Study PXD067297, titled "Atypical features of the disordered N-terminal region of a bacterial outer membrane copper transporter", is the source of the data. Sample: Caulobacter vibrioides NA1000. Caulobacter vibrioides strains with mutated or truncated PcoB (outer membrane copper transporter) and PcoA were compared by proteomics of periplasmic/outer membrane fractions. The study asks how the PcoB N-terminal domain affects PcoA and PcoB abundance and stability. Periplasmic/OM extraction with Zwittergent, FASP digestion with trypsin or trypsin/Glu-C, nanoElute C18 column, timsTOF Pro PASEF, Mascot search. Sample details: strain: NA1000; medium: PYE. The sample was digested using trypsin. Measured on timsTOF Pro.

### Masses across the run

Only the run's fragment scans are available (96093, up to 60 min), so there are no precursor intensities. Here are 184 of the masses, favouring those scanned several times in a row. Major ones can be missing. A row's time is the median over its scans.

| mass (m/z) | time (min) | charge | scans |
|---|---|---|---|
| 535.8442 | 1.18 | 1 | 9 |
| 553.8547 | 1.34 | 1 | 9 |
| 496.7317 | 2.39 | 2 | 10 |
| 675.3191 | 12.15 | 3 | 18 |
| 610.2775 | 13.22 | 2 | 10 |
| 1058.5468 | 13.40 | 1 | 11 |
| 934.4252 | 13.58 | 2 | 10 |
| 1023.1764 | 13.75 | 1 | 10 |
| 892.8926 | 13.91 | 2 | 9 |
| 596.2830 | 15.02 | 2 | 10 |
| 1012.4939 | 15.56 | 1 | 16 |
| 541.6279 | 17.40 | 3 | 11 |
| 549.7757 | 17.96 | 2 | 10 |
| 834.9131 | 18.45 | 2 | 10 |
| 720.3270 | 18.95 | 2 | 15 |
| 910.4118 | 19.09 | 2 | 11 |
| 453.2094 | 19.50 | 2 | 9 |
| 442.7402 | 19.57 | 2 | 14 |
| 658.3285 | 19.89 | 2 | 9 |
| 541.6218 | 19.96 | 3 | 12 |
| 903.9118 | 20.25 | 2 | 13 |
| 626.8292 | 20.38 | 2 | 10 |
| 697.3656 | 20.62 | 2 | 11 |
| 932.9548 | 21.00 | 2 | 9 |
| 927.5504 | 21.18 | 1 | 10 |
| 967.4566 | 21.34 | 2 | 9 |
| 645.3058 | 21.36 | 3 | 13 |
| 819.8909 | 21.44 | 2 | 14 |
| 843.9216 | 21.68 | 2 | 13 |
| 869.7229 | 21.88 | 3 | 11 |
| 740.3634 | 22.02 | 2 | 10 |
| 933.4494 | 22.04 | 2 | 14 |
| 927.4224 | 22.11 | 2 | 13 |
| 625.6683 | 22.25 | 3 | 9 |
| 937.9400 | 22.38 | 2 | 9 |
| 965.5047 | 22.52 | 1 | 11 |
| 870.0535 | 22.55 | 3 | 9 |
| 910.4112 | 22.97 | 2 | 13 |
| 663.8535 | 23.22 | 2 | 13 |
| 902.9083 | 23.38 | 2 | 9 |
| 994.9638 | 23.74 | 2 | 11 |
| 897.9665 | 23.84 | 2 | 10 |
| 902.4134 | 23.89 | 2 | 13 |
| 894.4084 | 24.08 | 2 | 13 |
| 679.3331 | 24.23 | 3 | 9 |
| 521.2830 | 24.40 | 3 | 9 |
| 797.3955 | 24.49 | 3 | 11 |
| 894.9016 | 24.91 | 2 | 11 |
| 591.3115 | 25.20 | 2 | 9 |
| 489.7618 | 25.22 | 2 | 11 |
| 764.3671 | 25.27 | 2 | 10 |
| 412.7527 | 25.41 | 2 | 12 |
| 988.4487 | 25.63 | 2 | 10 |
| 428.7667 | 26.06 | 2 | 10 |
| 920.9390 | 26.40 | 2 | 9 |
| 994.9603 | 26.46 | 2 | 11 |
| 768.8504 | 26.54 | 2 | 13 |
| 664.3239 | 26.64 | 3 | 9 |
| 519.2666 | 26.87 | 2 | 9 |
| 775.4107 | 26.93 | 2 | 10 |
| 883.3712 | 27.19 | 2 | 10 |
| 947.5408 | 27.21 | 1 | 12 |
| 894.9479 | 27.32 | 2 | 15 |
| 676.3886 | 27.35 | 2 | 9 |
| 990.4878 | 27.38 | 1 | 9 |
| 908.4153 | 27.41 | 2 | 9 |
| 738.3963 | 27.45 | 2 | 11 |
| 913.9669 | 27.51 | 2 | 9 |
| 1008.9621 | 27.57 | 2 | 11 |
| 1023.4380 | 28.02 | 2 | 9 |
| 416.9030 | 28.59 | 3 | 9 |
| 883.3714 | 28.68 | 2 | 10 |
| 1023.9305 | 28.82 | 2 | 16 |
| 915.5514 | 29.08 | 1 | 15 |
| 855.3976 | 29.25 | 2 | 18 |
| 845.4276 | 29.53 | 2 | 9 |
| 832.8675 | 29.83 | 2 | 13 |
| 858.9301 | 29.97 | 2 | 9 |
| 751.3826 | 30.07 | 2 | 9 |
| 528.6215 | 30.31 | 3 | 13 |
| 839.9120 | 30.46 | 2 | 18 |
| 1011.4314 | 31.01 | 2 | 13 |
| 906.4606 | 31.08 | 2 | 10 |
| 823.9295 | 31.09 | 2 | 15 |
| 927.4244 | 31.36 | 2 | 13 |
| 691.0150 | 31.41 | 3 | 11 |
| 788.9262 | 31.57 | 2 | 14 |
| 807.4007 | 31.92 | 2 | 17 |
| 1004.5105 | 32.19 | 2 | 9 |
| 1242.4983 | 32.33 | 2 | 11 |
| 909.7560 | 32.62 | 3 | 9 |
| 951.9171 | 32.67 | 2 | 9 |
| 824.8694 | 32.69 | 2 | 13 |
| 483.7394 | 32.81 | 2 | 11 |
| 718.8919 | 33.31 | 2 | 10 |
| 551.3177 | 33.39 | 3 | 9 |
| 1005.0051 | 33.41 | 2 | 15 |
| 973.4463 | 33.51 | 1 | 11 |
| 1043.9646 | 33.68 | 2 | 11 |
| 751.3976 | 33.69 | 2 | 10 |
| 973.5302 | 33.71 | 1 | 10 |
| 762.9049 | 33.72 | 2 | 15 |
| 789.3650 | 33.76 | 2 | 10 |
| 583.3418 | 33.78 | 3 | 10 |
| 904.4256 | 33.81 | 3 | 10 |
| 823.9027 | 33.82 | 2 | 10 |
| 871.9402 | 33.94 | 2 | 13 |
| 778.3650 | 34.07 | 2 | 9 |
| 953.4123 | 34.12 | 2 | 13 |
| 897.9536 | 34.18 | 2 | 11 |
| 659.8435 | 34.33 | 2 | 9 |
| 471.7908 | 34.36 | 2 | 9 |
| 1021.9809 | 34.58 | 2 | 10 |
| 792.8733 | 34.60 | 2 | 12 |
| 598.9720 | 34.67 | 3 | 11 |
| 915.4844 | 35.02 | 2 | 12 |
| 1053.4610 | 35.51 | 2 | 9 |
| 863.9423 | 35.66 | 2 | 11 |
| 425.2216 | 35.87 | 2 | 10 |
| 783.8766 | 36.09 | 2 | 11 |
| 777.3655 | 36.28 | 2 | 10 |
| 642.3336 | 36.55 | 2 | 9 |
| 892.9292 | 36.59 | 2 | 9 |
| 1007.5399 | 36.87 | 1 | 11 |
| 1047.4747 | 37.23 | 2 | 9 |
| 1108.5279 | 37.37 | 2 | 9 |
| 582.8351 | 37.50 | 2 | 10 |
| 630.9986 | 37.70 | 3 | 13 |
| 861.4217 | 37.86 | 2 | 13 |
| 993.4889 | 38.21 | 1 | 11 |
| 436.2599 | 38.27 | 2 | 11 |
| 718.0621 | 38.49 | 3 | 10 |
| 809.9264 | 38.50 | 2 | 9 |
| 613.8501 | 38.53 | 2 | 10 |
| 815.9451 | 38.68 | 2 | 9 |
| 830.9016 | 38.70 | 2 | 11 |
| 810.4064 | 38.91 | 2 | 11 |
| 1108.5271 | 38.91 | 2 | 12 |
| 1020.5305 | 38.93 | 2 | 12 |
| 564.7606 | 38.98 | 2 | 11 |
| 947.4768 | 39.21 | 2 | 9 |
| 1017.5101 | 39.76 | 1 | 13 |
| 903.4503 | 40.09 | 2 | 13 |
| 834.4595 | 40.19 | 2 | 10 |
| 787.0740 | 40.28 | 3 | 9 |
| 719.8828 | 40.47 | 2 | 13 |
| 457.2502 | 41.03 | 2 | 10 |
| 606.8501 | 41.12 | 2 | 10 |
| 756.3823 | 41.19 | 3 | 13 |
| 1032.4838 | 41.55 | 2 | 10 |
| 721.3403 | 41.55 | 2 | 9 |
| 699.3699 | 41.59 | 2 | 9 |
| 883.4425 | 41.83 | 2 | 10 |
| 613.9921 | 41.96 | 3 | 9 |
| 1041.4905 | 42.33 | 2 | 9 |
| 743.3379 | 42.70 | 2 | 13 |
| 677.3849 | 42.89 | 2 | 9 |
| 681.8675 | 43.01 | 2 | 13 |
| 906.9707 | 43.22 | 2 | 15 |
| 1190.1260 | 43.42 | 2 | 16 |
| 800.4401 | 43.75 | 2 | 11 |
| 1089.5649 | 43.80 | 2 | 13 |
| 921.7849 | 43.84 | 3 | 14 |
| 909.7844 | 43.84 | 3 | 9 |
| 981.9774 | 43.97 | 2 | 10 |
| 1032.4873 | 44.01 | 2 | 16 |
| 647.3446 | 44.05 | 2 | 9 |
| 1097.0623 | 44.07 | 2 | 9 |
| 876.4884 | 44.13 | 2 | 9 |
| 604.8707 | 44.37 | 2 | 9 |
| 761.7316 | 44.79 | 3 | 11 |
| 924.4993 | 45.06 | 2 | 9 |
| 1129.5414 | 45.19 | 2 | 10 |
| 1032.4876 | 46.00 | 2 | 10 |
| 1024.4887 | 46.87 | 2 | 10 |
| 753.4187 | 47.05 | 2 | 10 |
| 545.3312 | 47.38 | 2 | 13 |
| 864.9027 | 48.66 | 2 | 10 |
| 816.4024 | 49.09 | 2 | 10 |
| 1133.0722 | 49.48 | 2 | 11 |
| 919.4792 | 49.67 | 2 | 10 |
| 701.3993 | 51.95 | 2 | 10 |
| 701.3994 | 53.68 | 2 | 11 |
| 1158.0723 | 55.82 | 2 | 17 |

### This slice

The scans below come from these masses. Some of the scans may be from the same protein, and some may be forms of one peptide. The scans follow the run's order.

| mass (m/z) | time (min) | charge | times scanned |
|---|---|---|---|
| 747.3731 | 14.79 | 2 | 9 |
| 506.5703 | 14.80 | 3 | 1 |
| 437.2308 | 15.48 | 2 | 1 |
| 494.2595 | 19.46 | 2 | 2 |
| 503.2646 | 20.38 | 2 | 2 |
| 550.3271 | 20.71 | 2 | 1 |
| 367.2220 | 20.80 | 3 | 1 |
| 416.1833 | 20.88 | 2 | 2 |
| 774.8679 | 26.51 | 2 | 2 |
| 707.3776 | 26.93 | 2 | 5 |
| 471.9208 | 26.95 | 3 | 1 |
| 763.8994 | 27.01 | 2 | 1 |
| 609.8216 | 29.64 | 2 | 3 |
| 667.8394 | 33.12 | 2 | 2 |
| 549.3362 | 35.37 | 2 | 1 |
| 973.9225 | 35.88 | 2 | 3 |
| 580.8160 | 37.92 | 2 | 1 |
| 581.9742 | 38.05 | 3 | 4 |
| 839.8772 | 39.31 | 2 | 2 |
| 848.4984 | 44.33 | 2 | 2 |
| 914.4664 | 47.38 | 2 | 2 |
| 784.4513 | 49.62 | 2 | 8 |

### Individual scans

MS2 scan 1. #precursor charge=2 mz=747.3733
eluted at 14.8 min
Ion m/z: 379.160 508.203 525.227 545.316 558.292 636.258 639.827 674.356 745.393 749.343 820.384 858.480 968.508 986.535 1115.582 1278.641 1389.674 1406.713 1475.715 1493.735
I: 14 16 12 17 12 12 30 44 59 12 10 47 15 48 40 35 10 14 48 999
Annotated peaks: parent (1493.735); y6 (745.393); y8 (986.535); y7 (858.480); y5 (674.356); y9 (1115.582); y10 (1278.641); y10++ (639.827); y4 (545.316); b4 (508.203); b3 (379.160); y11 (1406.713); y9++ (558.292); b5 (636.258); b6 (749.343); y11-NH3 (1389.674); b7 (820.384)
What it could be:
#1 SQYEQLAEQNRK, 99%
Protein: Keratin, type I cytoskeletal 10 (KRT10, P13645, Homo sapiens) (or a close relative), a common contaminant

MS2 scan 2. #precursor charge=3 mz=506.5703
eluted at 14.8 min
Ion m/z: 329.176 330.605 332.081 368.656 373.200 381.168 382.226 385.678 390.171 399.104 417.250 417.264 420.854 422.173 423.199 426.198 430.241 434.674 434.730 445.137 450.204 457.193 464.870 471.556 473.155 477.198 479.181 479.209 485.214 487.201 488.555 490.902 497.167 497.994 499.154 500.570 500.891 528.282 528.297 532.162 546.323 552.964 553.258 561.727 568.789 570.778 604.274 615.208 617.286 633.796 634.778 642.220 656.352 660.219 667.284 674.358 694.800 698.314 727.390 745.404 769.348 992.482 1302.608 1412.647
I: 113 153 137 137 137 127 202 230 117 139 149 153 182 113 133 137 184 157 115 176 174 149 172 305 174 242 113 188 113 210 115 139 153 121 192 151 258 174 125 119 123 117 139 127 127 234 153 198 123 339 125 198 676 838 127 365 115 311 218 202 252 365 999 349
Against scan 1, this peptide measures about 23.96 Da heavier. The peaks in common include scan 1's y5 and y6. Shifted by that mass: scan 1's b4 to 532.162, b5 to 660.219, y10 to 1302.608.
Annotated peaks: y10 (1302.608); b5 (660.219); y5-H2O (656.352); y5 (674.358); y11-H2O (1412.647); parent-NH3+++ (500.891); y6-H2O (727.390); y6 (745.404); b5-H2O (642.220); y4-NH3 (528.282); parent-H2O+++ (500.570); y3 (417.250); y6++ (373.200); b4 (532.162); y5-NH3++ (329.176)
What it could be:
#1 SQYEQLAEQNRK plus an aluminium ion in place of three protons (+23.958 Da), site not determined, 90%
Protein: Keratin, type I cytoskeletal 10 (KRT10, P13645, Homo sapiens) (or a close relative), a common contaminant

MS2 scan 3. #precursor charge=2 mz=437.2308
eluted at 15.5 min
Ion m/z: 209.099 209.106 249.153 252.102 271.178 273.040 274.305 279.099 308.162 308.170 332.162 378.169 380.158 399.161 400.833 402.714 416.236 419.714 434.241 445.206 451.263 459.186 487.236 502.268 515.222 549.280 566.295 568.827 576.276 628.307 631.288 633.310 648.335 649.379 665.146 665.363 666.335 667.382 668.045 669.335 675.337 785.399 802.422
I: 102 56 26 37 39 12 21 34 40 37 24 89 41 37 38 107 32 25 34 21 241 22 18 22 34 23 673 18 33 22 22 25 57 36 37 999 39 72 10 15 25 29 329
Annotated peaks: y5 (665.363); y4 (566.295); y6 (802.422); y3 (451.263); VDY internal (378.169); y5-NH3 (648.335); b2 (209.106); y2-NH3 (271.178); b3 (308.170); y3-NH3 (434.241); DY internal (279.099); HVDY internal (515.222); y6-NH3 (785.399)
What it could be:
#1 AHVDYLR, 98%
Protein: MarR/EmrR-family transcriptional regulator (CCNA_00114, A0A0H3C604)

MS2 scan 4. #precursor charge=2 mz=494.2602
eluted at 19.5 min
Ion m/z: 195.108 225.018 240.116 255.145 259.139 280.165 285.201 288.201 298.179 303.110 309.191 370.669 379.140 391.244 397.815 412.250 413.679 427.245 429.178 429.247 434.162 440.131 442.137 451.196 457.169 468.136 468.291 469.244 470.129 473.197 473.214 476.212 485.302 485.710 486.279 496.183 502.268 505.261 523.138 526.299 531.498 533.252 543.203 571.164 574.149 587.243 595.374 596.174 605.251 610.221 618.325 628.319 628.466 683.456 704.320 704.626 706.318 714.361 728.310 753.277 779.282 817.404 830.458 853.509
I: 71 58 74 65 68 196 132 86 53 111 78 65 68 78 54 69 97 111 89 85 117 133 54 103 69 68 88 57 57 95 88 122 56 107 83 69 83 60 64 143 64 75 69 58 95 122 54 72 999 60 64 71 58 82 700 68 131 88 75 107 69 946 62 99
Annotated peaks: y5 (605.251); y7 (817.404); y6 (704.320); y4 (476.212); y5-H2O (587.243)
What it could be:
#1 AVLVEDADR, 99%
Protein: Chromosome replication regulator protein HdaA (hdaA, A0A0H3C884)

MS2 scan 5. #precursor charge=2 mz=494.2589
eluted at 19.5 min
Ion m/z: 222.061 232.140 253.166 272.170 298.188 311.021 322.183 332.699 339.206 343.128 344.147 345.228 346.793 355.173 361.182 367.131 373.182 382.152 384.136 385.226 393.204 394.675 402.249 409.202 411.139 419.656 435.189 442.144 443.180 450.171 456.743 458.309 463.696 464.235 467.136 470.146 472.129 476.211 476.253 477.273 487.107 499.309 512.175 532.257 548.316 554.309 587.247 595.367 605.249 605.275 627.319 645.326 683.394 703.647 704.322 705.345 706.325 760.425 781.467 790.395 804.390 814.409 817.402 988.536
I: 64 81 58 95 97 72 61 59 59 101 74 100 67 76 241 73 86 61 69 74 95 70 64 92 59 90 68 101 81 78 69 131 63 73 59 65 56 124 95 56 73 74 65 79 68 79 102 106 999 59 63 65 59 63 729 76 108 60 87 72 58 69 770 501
Same precursor as scan 4 and at about the same time. Shared peaks include that scan's y4, y5, y6 and y7.
Annotated peaks: y5 (605.249); y7 (817.402); y6 (704.322); y3 (361.182); y4 (476.211); y5-H2O (587.247); y7++ (409.202); y6-NH3++ (344.147)
What it could be:
#1 AVLVEDADR, 99%
Protein: Chromosome replication regulator protein HdaA (hdaA, A0A0H3C884)

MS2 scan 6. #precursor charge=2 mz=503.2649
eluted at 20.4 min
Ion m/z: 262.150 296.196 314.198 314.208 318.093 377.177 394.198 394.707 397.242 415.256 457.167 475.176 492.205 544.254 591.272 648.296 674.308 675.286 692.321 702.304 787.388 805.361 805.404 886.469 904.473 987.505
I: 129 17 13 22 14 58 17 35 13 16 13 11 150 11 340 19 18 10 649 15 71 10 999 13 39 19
Annotated peaks: y7 (805.404); y6 (692.321); y5 (591.272); y4 (492.205); y2 (262.150); y7-H2O (787.388); y3 (377.177); y8 (904.473); b3 (314.208); y6-H2O (674.308); y7-H2O++ (394.198); b3-H2O (296.196); b4 (415.256); DDS internal (318.093); b4-H2O (397.242); y8-H2O (886.469); y4-NH3 (475.176)
What it could be:
#1 TVLTVDDSR, 99%
Protein: Chemotaxis receiver domain protein cheYI (cheYI, A0A0H3C4N9)

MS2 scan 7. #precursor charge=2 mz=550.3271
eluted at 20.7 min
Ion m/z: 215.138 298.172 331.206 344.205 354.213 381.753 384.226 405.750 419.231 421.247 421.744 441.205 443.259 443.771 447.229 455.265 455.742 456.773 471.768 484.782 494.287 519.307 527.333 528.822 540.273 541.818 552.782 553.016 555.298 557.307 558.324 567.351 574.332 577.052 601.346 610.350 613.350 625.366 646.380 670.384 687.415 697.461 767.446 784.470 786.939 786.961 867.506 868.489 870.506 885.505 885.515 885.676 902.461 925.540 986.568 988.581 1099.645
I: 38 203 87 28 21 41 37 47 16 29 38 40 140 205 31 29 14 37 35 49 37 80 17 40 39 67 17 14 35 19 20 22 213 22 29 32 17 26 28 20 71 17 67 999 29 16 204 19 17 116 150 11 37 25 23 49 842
Annotated peaks: y7 (784.470); parent (1099.645); y5 (574.332); y8-H2O (867.506); b3-H2O (298.172); y8 (885.515); y8++ (443.259); y3 (331.206); y6 (687.415); parent-NH3++ (541.818); y7-NH3 (767.446); y9-H2O++ (484.782); b2 (215.138); y7-NH3++ (384.226); y6++ (344.205); b9 (925.540); y9 (986.568); y6-NH3 (670.384); y8-NH3 (868.489); y5-NH3 (557.307)
What it could be:
#1 LTTPLKDGVR, 99%
Protein: DUF2490 domain-containing protein (CCNA_01347, A0A0H3C723)

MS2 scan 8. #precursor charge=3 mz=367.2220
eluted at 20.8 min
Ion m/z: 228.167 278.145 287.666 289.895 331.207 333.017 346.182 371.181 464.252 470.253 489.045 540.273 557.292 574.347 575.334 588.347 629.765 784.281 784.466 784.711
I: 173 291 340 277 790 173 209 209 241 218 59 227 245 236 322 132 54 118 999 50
Annotated peaks: y7 (784.466); y3 (331.207); y5++ (287.666)
What it could be:
#1 LTTPLKDGVR, 85%
#2 something else, 15%
Protein: DUF2490 domain-containing protein (CCNA_01347, A0A0H3C723)

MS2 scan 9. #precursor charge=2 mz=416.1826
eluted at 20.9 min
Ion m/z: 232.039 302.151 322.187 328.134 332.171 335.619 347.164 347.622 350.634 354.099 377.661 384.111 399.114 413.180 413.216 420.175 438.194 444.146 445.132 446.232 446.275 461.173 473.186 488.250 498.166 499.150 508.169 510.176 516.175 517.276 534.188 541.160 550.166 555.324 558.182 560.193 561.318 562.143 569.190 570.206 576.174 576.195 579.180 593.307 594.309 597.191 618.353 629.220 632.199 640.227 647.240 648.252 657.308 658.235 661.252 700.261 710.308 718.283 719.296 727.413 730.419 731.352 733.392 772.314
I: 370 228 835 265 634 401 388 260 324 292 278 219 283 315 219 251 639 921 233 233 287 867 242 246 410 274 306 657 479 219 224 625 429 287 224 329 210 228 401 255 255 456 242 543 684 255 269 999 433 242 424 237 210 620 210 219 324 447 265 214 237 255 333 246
Annotated peaks: y5-H2O (629.220); y3-NH3 (444.146); y3 (461.173); y2 (322.187); b5 (510.176); y4 (576.195); y6 (718.283); y5 (647.240); y6-H2O++ (350.634); y4-H2O (558.182); y6-H2O (700.261)
What it could be:
#1 LAADDFR with an aluminium ion in place of three protons (+23.958 Da) (unlocalised), 90%
Protein: Keratin, type I cytoskeletal 10 (KRT10, P13645, Homo sapiens) (or a close relative), a common contaminant

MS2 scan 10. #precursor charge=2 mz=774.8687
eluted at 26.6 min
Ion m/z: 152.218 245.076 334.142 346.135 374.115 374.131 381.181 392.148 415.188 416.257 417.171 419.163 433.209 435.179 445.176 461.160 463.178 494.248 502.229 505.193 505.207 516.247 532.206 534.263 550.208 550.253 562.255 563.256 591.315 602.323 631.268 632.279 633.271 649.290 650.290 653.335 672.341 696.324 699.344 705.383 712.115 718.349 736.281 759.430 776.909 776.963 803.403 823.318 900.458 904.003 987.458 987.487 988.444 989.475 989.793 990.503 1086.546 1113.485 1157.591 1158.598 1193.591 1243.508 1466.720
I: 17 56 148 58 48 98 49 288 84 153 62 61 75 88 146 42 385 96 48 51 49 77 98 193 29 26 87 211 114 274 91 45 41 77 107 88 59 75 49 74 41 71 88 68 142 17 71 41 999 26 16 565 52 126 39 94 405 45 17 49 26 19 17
Annotated peaks: y9 (900.458); y10 (987.487); y11 (1086.546); b4 (463.178); b3 (392.148); y6 (602.323); y4 (416.257); DFA internal (334.142); b4-H2O (445.176); b3-H2O (374.131); y10++ (494.248); b6-H2O (631.268); b5 (562.255); b6 (649.290); DFAV internal (433.209); y8 (803.403); b2 (245.076); y7-NH3 (699.344); y12 (1157.591)
What it could be:
#1 EDFAVSPSNGEAVAR, 99%
Protein: Chromosome replication regulator protein HdaA (hdaA, A0A0H3C884)

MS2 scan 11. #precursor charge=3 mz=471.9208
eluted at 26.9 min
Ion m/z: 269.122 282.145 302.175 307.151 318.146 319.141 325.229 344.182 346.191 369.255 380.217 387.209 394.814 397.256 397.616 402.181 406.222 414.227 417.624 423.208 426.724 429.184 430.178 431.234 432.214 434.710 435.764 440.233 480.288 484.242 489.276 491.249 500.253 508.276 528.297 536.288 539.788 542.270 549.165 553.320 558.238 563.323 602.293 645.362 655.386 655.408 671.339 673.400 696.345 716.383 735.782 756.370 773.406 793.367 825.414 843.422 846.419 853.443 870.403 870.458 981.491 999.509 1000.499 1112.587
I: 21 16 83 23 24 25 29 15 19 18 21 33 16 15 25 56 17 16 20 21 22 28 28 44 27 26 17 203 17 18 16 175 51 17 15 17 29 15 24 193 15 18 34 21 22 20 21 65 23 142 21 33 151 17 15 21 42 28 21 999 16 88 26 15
Annotated peaks: y7 (870.458); y3 (440.233); y4 (553.320); y8-H2O++ (491.249); y6 (773.406); y5 (716.383); y8 (999.509); b3 (302.175); y8++ (500.253); y6++ (387.209); y6-NH3 (756.370); y7-NH3 (853.443); PGY internal (318.146); PGYLHQ internal (696.345); y3-NH3 (423.208); b8-H2O (843.422); y4-NH3 (536.288); y8-H2O (981.491); TLE internal (344.182); y9 (1112.587); YLHQ internal (542.270)
What it could be:
#1 TVTLEPGYLHQR, 99%
Protein: DUF2490 domain-containing protein (CCNA_01347, A0A0H3C723)

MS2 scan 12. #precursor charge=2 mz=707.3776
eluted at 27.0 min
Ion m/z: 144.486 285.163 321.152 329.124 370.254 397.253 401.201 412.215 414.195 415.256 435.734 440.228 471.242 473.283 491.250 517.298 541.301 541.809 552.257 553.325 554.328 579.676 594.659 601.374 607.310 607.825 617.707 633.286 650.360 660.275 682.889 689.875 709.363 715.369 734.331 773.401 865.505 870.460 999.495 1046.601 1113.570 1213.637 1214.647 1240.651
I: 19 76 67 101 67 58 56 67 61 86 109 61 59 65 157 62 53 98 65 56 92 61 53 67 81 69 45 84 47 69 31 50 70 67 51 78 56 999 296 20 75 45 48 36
Same neutral mass as scan 11, in a different charge state and at about the same time. Recurring here: scan 11's y3, y4, y6, y7 and y8.
Annotated peaks: y7 (870.460); y8 (999.495); y8-H2O++ (491.250); y7++ (435.734); b4 (415.256); y10++ (607.310); y6 (773.401); y3 (440.228); y4 (553.325); y10 isotope (1214.647); y10 (1213.637)
What it could be:
#1 TVTLEPGYLHQR, 99%
Protein: DUF2490 domain-containing protein (CCNA_01347, A0A0H3C723)

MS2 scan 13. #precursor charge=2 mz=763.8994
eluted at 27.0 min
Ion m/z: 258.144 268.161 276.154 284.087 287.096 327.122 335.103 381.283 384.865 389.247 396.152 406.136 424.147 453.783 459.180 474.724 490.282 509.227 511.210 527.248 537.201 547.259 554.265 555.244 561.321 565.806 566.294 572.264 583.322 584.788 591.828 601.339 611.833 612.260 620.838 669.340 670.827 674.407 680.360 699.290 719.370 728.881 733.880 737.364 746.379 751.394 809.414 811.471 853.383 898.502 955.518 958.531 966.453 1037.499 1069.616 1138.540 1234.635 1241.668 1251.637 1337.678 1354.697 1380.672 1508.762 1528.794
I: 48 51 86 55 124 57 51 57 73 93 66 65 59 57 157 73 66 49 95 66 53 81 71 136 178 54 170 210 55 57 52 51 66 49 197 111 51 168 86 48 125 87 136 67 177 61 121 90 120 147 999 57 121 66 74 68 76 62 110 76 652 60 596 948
Annotated peaks: y9 (955.518); y13 (1354.697); b6 (572.264); y5 (561.321); y6 (674.407); b5 (459.180); y8 (898.502); b6-NH3 (555.244); y14-H2O++ (719.370); DGN internal (287.096); b10 (966.453); b9 (853.383); y13-NH3++ (669.340); b13 (1251.637); y7 (811.471); y2 (276.154); y13-NH3 (1337.678); b10-H2O++ (474.724); b6-H2O (554.265); b12 (1138.540); y4 (490.282); y12-NH3++ (611.833); b11 (1037.499); b14 (1380.672); y11-NH3++ (583.322); y11++ (591.828); b7-NH3 (612.260); y2-H2O (258.144); b8-NH3 (699.290)
What it could be:
#1 ATDGNLGSHLATLEK, 90%
Protein: MarR/EmrR-family transcriptional regulator (CCNA_00114, A0A0H3C604)

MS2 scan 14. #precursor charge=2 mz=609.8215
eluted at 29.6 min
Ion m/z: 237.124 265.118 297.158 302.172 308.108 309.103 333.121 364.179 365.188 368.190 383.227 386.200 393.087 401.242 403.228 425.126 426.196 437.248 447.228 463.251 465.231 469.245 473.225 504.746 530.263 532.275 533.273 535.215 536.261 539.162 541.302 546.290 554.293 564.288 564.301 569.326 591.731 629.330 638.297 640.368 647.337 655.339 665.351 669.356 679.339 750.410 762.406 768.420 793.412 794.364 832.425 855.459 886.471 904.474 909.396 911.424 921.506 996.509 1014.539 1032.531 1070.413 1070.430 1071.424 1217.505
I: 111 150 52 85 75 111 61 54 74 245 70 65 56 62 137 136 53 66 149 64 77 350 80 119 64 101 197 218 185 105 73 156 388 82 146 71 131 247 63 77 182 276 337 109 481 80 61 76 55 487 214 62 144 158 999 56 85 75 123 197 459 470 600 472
Annotated peaks: none
What it could be: unassigned
Some peaks fit a peptide that may have been co-isolated: FC(+57.02)DDFEVER, 2+, precursor 608.75. Ions: b2 (308.108); y3 (403.228); y4 (532.275); y5 (679.339); y6 (794.364); y7 (909.396)

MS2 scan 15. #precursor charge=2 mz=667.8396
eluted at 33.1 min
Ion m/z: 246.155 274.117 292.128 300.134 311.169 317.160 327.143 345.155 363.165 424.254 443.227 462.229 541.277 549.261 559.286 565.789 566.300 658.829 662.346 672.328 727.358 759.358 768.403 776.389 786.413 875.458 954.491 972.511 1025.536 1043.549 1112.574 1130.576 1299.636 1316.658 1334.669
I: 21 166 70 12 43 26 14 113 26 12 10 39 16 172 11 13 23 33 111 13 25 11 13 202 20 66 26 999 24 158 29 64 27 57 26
Annotated peaks: none
What it could be: no confident match

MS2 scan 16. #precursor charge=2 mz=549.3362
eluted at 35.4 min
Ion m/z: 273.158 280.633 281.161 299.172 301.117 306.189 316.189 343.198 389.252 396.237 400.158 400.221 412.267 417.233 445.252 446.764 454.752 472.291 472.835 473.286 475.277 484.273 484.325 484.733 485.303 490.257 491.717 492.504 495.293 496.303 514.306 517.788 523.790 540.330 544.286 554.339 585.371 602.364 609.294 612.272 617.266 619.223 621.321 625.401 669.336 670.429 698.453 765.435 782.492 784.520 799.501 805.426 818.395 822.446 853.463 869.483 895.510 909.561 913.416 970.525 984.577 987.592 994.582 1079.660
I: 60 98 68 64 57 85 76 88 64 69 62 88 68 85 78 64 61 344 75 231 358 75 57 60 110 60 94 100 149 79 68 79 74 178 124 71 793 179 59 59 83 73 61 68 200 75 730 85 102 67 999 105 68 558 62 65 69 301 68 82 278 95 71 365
Annotated peaks: y7 (799.501); y5 (585.371); y6 (698.453); b9-NH3++ (475.277); y4 (472.291); y8-H2O (909.561); y9 (984.577); parent-H2O++ (540.330); b5-H2O (495.293); b7 (782.492); QTI internal (343.198); b4 (400.221); y3 (316.189); y9-NH3++ (484.273); b3-H2O (281.161); b3 (299.172); TIIR internal (484.325)
What it could be:
#1 LGQTIIRPSI, 99%
Protein: DUF2490 domain-containing protein (CCNA_01347, A0A0H3C723)

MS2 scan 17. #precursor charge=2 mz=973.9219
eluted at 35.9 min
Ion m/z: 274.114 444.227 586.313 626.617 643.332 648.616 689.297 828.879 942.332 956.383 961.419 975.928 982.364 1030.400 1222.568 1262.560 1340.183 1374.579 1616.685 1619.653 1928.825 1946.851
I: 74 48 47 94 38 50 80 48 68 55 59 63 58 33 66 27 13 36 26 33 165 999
Annotated peaks: b2 (274.114); b4 (444.227); y6 (586.313); y7 (643.332); y13 (1374.579); y15 (1616.685)
What it could be:
#1 WSGLEDGWDEEGSPAPSK, 90%
Protein: Uncharacterized protein (CCNA_01025, A0A0H3C5A8)

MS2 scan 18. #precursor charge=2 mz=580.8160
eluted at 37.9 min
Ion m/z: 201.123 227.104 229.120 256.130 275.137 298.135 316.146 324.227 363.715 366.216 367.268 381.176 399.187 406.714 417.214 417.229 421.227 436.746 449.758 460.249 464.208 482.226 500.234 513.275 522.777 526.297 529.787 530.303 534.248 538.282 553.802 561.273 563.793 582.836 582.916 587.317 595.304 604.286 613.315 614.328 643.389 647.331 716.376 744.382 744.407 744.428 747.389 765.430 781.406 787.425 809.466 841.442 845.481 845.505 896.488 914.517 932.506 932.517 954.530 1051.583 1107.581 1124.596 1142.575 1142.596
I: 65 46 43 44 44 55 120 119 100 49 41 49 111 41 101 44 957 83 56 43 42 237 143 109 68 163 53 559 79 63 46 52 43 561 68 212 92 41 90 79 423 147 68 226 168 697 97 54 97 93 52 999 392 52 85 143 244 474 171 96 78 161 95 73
Annotated peaks: b8-NH3 (841.442); y7 (744.428); y5 (530.303); y9 (932.517); y6 (643.389); y8 (845.481); b7 (744.407); b5-H2O (500.234); y9-H2O (914.517); b3 (316.146); b4-H2O (399.187); y5-NH3 (513.275); y4 (417.214); y7-H2O++ (363.715); b6-H2O (613.315); a2 (201.123); b3-H2O (298.135); b2 (229.120)
What it could be:
#1 DLSTTILNAGR, 99%
Protein: Uncharacterized protein (CCNA_01025, A0A0H3C5A8)

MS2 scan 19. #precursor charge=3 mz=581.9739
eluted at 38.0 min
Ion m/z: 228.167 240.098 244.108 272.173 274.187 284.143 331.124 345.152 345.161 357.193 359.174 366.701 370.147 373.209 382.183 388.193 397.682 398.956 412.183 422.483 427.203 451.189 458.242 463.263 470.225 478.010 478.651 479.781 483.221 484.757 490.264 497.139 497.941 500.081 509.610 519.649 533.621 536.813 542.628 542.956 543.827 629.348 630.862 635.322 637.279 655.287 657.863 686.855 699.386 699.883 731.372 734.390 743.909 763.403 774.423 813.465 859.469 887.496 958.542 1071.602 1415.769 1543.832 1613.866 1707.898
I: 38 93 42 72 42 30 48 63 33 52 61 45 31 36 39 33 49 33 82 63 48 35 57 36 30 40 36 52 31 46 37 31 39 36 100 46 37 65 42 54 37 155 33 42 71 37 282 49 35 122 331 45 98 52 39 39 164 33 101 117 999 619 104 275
Annotated peaks: y12 (1415.769); y14 (1543.832); y6 (731.372); y11++ (657.863); y7 (859.469); y10++ (629.348); y12-NH3++ (699.883); y8 (958.542); y13++ (743.909); b3-H2O (240.098); b5-H2O (412.183); PFN internal (359.174); TGWI internal (458.242); GWI internal (357.193); y14-H2O++ (763.403); GW internal (244.108); b7-H2O (655.287); y3 (373.209); y12-H2O++ (699.386); y4-NH3 (470.225)
What it could be:
#1 EAGATGWIVKPFNPEK, 99%
Protein: Chemotaxis receiver domain protein cheYI (cheYI, A0A0H3C4N9)

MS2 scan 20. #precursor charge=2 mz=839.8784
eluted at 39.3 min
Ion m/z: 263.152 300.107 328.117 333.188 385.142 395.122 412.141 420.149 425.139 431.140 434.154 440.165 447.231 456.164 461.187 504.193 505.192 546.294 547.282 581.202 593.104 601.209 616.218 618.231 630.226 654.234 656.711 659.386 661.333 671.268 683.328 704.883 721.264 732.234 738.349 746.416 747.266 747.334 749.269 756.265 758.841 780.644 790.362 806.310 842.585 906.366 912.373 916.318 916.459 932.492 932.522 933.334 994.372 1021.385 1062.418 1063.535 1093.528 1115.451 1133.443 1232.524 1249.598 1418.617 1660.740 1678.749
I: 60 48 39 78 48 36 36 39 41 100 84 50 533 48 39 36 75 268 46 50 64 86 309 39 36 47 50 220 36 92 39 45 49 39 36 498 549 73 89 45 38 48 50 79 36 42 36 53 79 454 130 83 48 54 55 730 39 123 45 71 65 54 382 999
Annotated peaks: parent (1678.749); y9 (1063.535); b7 (747.266); y4 (447.231); y7 (746.416); y8 (932.492); b6 (616.218); y5 (546.294); y6 (659.386); b10-H2O (1115.451); b4 (431.140); b8 (933.334); y3 (333.188); b11 (1232.524); b8-NH3 (916.318); b10 (1133.443)
What it could be:
#1 ADEDGQMWSIVNASR, 99%
Protein: DUF2490 domain-containing protein (CCNA_01347, A0A0H3C723)

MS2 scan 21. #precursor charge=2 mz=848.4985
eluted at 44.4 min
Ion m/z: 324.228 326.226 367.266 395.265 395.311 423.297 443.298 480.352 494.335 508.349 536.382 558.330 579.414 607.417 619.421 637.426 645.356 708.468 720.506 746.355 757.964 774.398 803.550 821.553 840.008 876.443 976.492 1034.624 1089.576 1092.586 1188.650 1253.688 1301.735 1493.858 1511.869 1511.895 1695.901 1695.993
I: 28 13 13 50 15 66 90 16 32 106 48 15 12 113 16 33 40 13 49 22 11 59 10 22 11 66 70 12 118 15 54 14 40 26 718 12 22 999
Annotated peaks: parent (1695.993); y14 (1511.869); y10 (1089.576); b6 (607.417); b5 (508.349); y4 (443.298); y9 (976.492); PILV internal (423.297); y7 (774.398); y11 (1188.650); b4 (395.265); b7 (720.506); PILVL internal (536.382); y6 (645.356); y12 (1301.735); PILVLT internal (637.426); IPI internal (324.228); y14-H2O (1493.858); b8 (821.553); a5 (480.352); y5 (558.330); b12 (1253.688); b8-H2O (803.550)
What it could be:
#1 AIPILVLTTESDPAKK, 99%
Protein: Chemotaxis receiver domain protein cheYI (cheYI, A0A0H3C4N9)

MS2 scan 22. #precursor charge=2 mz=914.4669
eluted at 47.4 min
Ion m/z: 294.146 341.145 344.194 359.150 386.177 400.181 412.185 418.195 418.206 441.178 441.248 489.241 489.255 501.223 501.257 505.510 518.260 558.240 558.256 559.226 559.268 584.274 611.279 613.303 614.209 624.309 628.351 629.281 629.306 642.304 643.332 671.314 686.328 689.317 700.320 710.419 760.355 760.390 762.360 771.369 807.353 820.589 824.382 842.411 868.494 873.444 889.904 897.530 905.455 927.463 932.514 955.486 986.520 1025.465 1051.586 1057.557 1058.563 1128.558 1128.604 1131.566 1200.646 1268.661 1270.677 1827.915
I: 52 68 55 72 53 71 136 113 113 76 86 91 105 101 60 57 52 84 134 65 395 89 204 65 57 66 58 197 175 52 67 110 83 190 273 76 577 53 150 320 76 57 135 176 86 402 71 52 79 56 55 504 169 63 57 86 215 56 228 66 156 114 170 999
Annotated peaks: parent (1827.915); y8 (760.355); b11 (955.486); y9 (873.444); b9 (771.369); b8 (700.320); y12 (1128.604); b7-H2O (611.279); b7 (629.281); y7 (689.317); b10 (842.411); y14 (1270.677); y10 (986.520); b5-H2O (412.185); b10-H2O (824.382); b6 (558.256); b14 (1268.661); y4 (418.206); y7-H2O (671.314); y5 (489.241); y11 (1057.557); parent-H2O++ (905.455); b4 (359.150); AEAQ internal (400.181); b4-H2O (341.145)
What it could be:
#1 SAAEAQAAAALLAEAAADGR, 99%
Protein: Chromosome replication regulator protein HdaA (hdaA, A0A0H3C884)

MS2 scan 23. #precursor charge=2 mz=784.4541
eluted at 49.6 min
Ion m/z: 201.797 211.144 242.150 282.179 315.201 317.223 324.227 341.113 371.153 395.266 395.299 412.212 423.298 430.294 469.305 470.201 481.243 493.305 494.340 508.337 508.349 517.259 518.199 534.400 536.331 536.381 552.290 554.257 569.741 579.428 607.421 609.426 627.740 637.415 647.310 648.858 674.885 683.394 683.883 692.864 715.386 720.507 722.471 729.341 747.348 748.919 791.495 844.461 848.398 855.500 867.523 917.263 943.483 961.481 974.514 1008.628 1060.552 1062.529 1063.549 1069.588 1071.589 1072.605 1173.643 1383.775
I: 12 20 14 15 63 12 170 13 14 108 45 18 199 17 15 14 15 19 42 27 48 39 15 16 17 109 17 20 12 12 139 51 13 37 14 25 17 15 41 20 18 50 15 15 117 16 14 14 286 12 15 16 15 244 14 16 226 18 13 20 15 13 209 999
Against scan 21, this peptide measures about 128.09 Da lighter. Recurring here: that scan's b4, b5, b6 and b7. Moved by the same mass: scan 21's y4 to 315.201 (y3 here), y6 to 517.259 (y5 here), y9 to 848.398 (y8 here), y10 to 961.481 (y9 here), y11 to 1060.552 (y10 here).
Annotated peaks: y13 (1383.775); y8 (848.398); y9 (961.481); y10 (1060.552); y11 (1173.643); PILV internal (423.298); IPI internal (324.227); b6 (607.421); y7 (747.348); PILVL internal (536.381); b4 (395.266); y3 (315.201); b7 (720.507); b5 (508.349); y13-NH3++ (683.883); y5 (517.259); IP internal (211.144); y4-H2O (412.212); y14++ (748.919); y13-H2O++ (683.394); y9++ (481.243); y7-H2O (729.341); b3 (282.179); y9-H2O (943.483); SDPA internal (371.153)
What it could be:
#1 AIPILVLTTESDPAK, 99%
Protein: Chemotaxis receiver domain protein cheYI (cheYI, A0A0H3C4N9)

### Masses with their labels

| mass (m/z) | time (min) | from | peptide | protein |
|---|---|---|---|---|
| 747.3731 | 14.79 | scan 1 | SQYEQLAEQNRK | KRT10 of Homo sapiens (or a close relative), a contaminant |
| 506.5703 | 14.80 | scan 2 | SQYEQLAEQNRK with an aluminium ion in place of three protons (+23.958 Da); the site is not settled | KRT10 of Homo sapiens (or a close relative), a contaminant |
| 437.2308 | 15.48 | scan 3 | AHVDYLR | MarR/EmrR-family transcriptional regulator (A0A0H3C604) |
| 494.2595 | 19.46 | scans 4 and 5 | AVLVEDADR | hdaA |
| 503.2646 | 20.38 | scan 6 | TVLTVDDSR | cheYI |
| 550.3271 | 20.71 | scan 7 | LTTPLKDGVR | DUF2490 domain-containing protein (A0A0H3C723) |
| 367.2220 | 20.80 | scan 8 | LTTPLKDGVR | DUF2490 domain-containing protein (A0A0H3C723) |
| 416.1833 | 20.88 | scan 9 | LAADDFR, carrying an aluminium ion in place of three protons (+23.958 Da) at an undetermined site | KRT10 of Homo sapiens (or a close relative), a contaminant |
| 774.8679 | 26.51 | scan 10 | EDFAVSPSNGEAVAR | hdaA |
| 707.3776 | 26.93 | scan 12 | TVTLEPGYLHQR | DUF2490 domain-containing protein (A0A0H3C723) |
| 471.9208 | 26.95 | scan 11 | TVTLEPGYLHQR | DUF2490 domain-containing protein (A0A0H3C723) |
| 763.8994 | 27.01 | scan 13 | ATDGNLGSHLATLEK | MarR/EmrR-family transcriptional regulator (A0A0H3C604) |
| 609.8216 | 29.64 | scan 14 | unknown | - |
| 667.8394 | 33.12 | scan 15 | unknown | - |
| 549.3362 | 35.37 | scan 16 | LGQTIIRPSI | DUF2490 domain-containing protein (A0A0H3C723) |
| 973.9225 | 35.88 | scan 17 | WSGLEDGWDEEGSPAPSK | Uncharacterized protein (A0A0H3C5A8) |
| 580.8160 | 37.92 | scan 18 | DLSTTILNAGR | Uncharacterized protein (A0A0H3C5A8) |
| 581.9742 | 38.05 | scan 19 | EAGATGWIVKPFNPEK | cheYI |
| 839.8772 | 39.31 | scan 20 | ADEDGQMWSIVNASR | DUF2490 domain-containing protein (A0A0H3C723) |
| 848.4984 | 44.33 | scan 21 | AIPILVLTTESDPAKK | cheYI |
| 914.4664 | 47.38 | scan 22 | SAAEAQAAAALLAEAAADGR | hdaA |
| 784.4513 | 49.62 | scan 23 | AIPILVLTTESDPAK | cheYI |

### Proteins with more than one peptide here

- Scans 1, 2 and 9: 2 peptides of Keratin, type I cytoskeletal 10 (KRT10, P13645, Homo sapiens), a common contaminant. These scans cover residues 229-235 and 323-334 of its 584 residues.
- Scans 3 and 13: 2 peptides of MarR/EmrR-family transcriptional regulator (CCNA_00114, A0A0H3C604). These scans cover residues 39-53 and 84-90 of its 101 residues.
- Scans 4, 5, 10 and 22: 3 peptides of Chromosome replication regulator protein HdaA (hdaA, A0A0H3C884). These scans cover residues 18-32, 89-97 and 191-210 of its 230 residues.
- Scans 6, 19, 21 and 23: 4 peptides of Chemotaxis receiver domain protein cheYI (cheYI, A0A0H3C4N9). These scans cover residues 4-12, 76-91 and 96-111 of its 121 residues.
- Scans 7, 8, 11, 12, 16 and 20: 4 peptides of DUF2490 domain-containing protein (CCNA_01347, A0A0H3C723). These scans cover residues 40-54, 77-86, 162-171 and 209-220 of its 241 residues.
- Scans 17 and 18: 2 peptides of Uncharacterized protein (CCNA_01025, A0A0H3C5A8). These scans cover residues 54-64 and 102-119 of its 207 residues.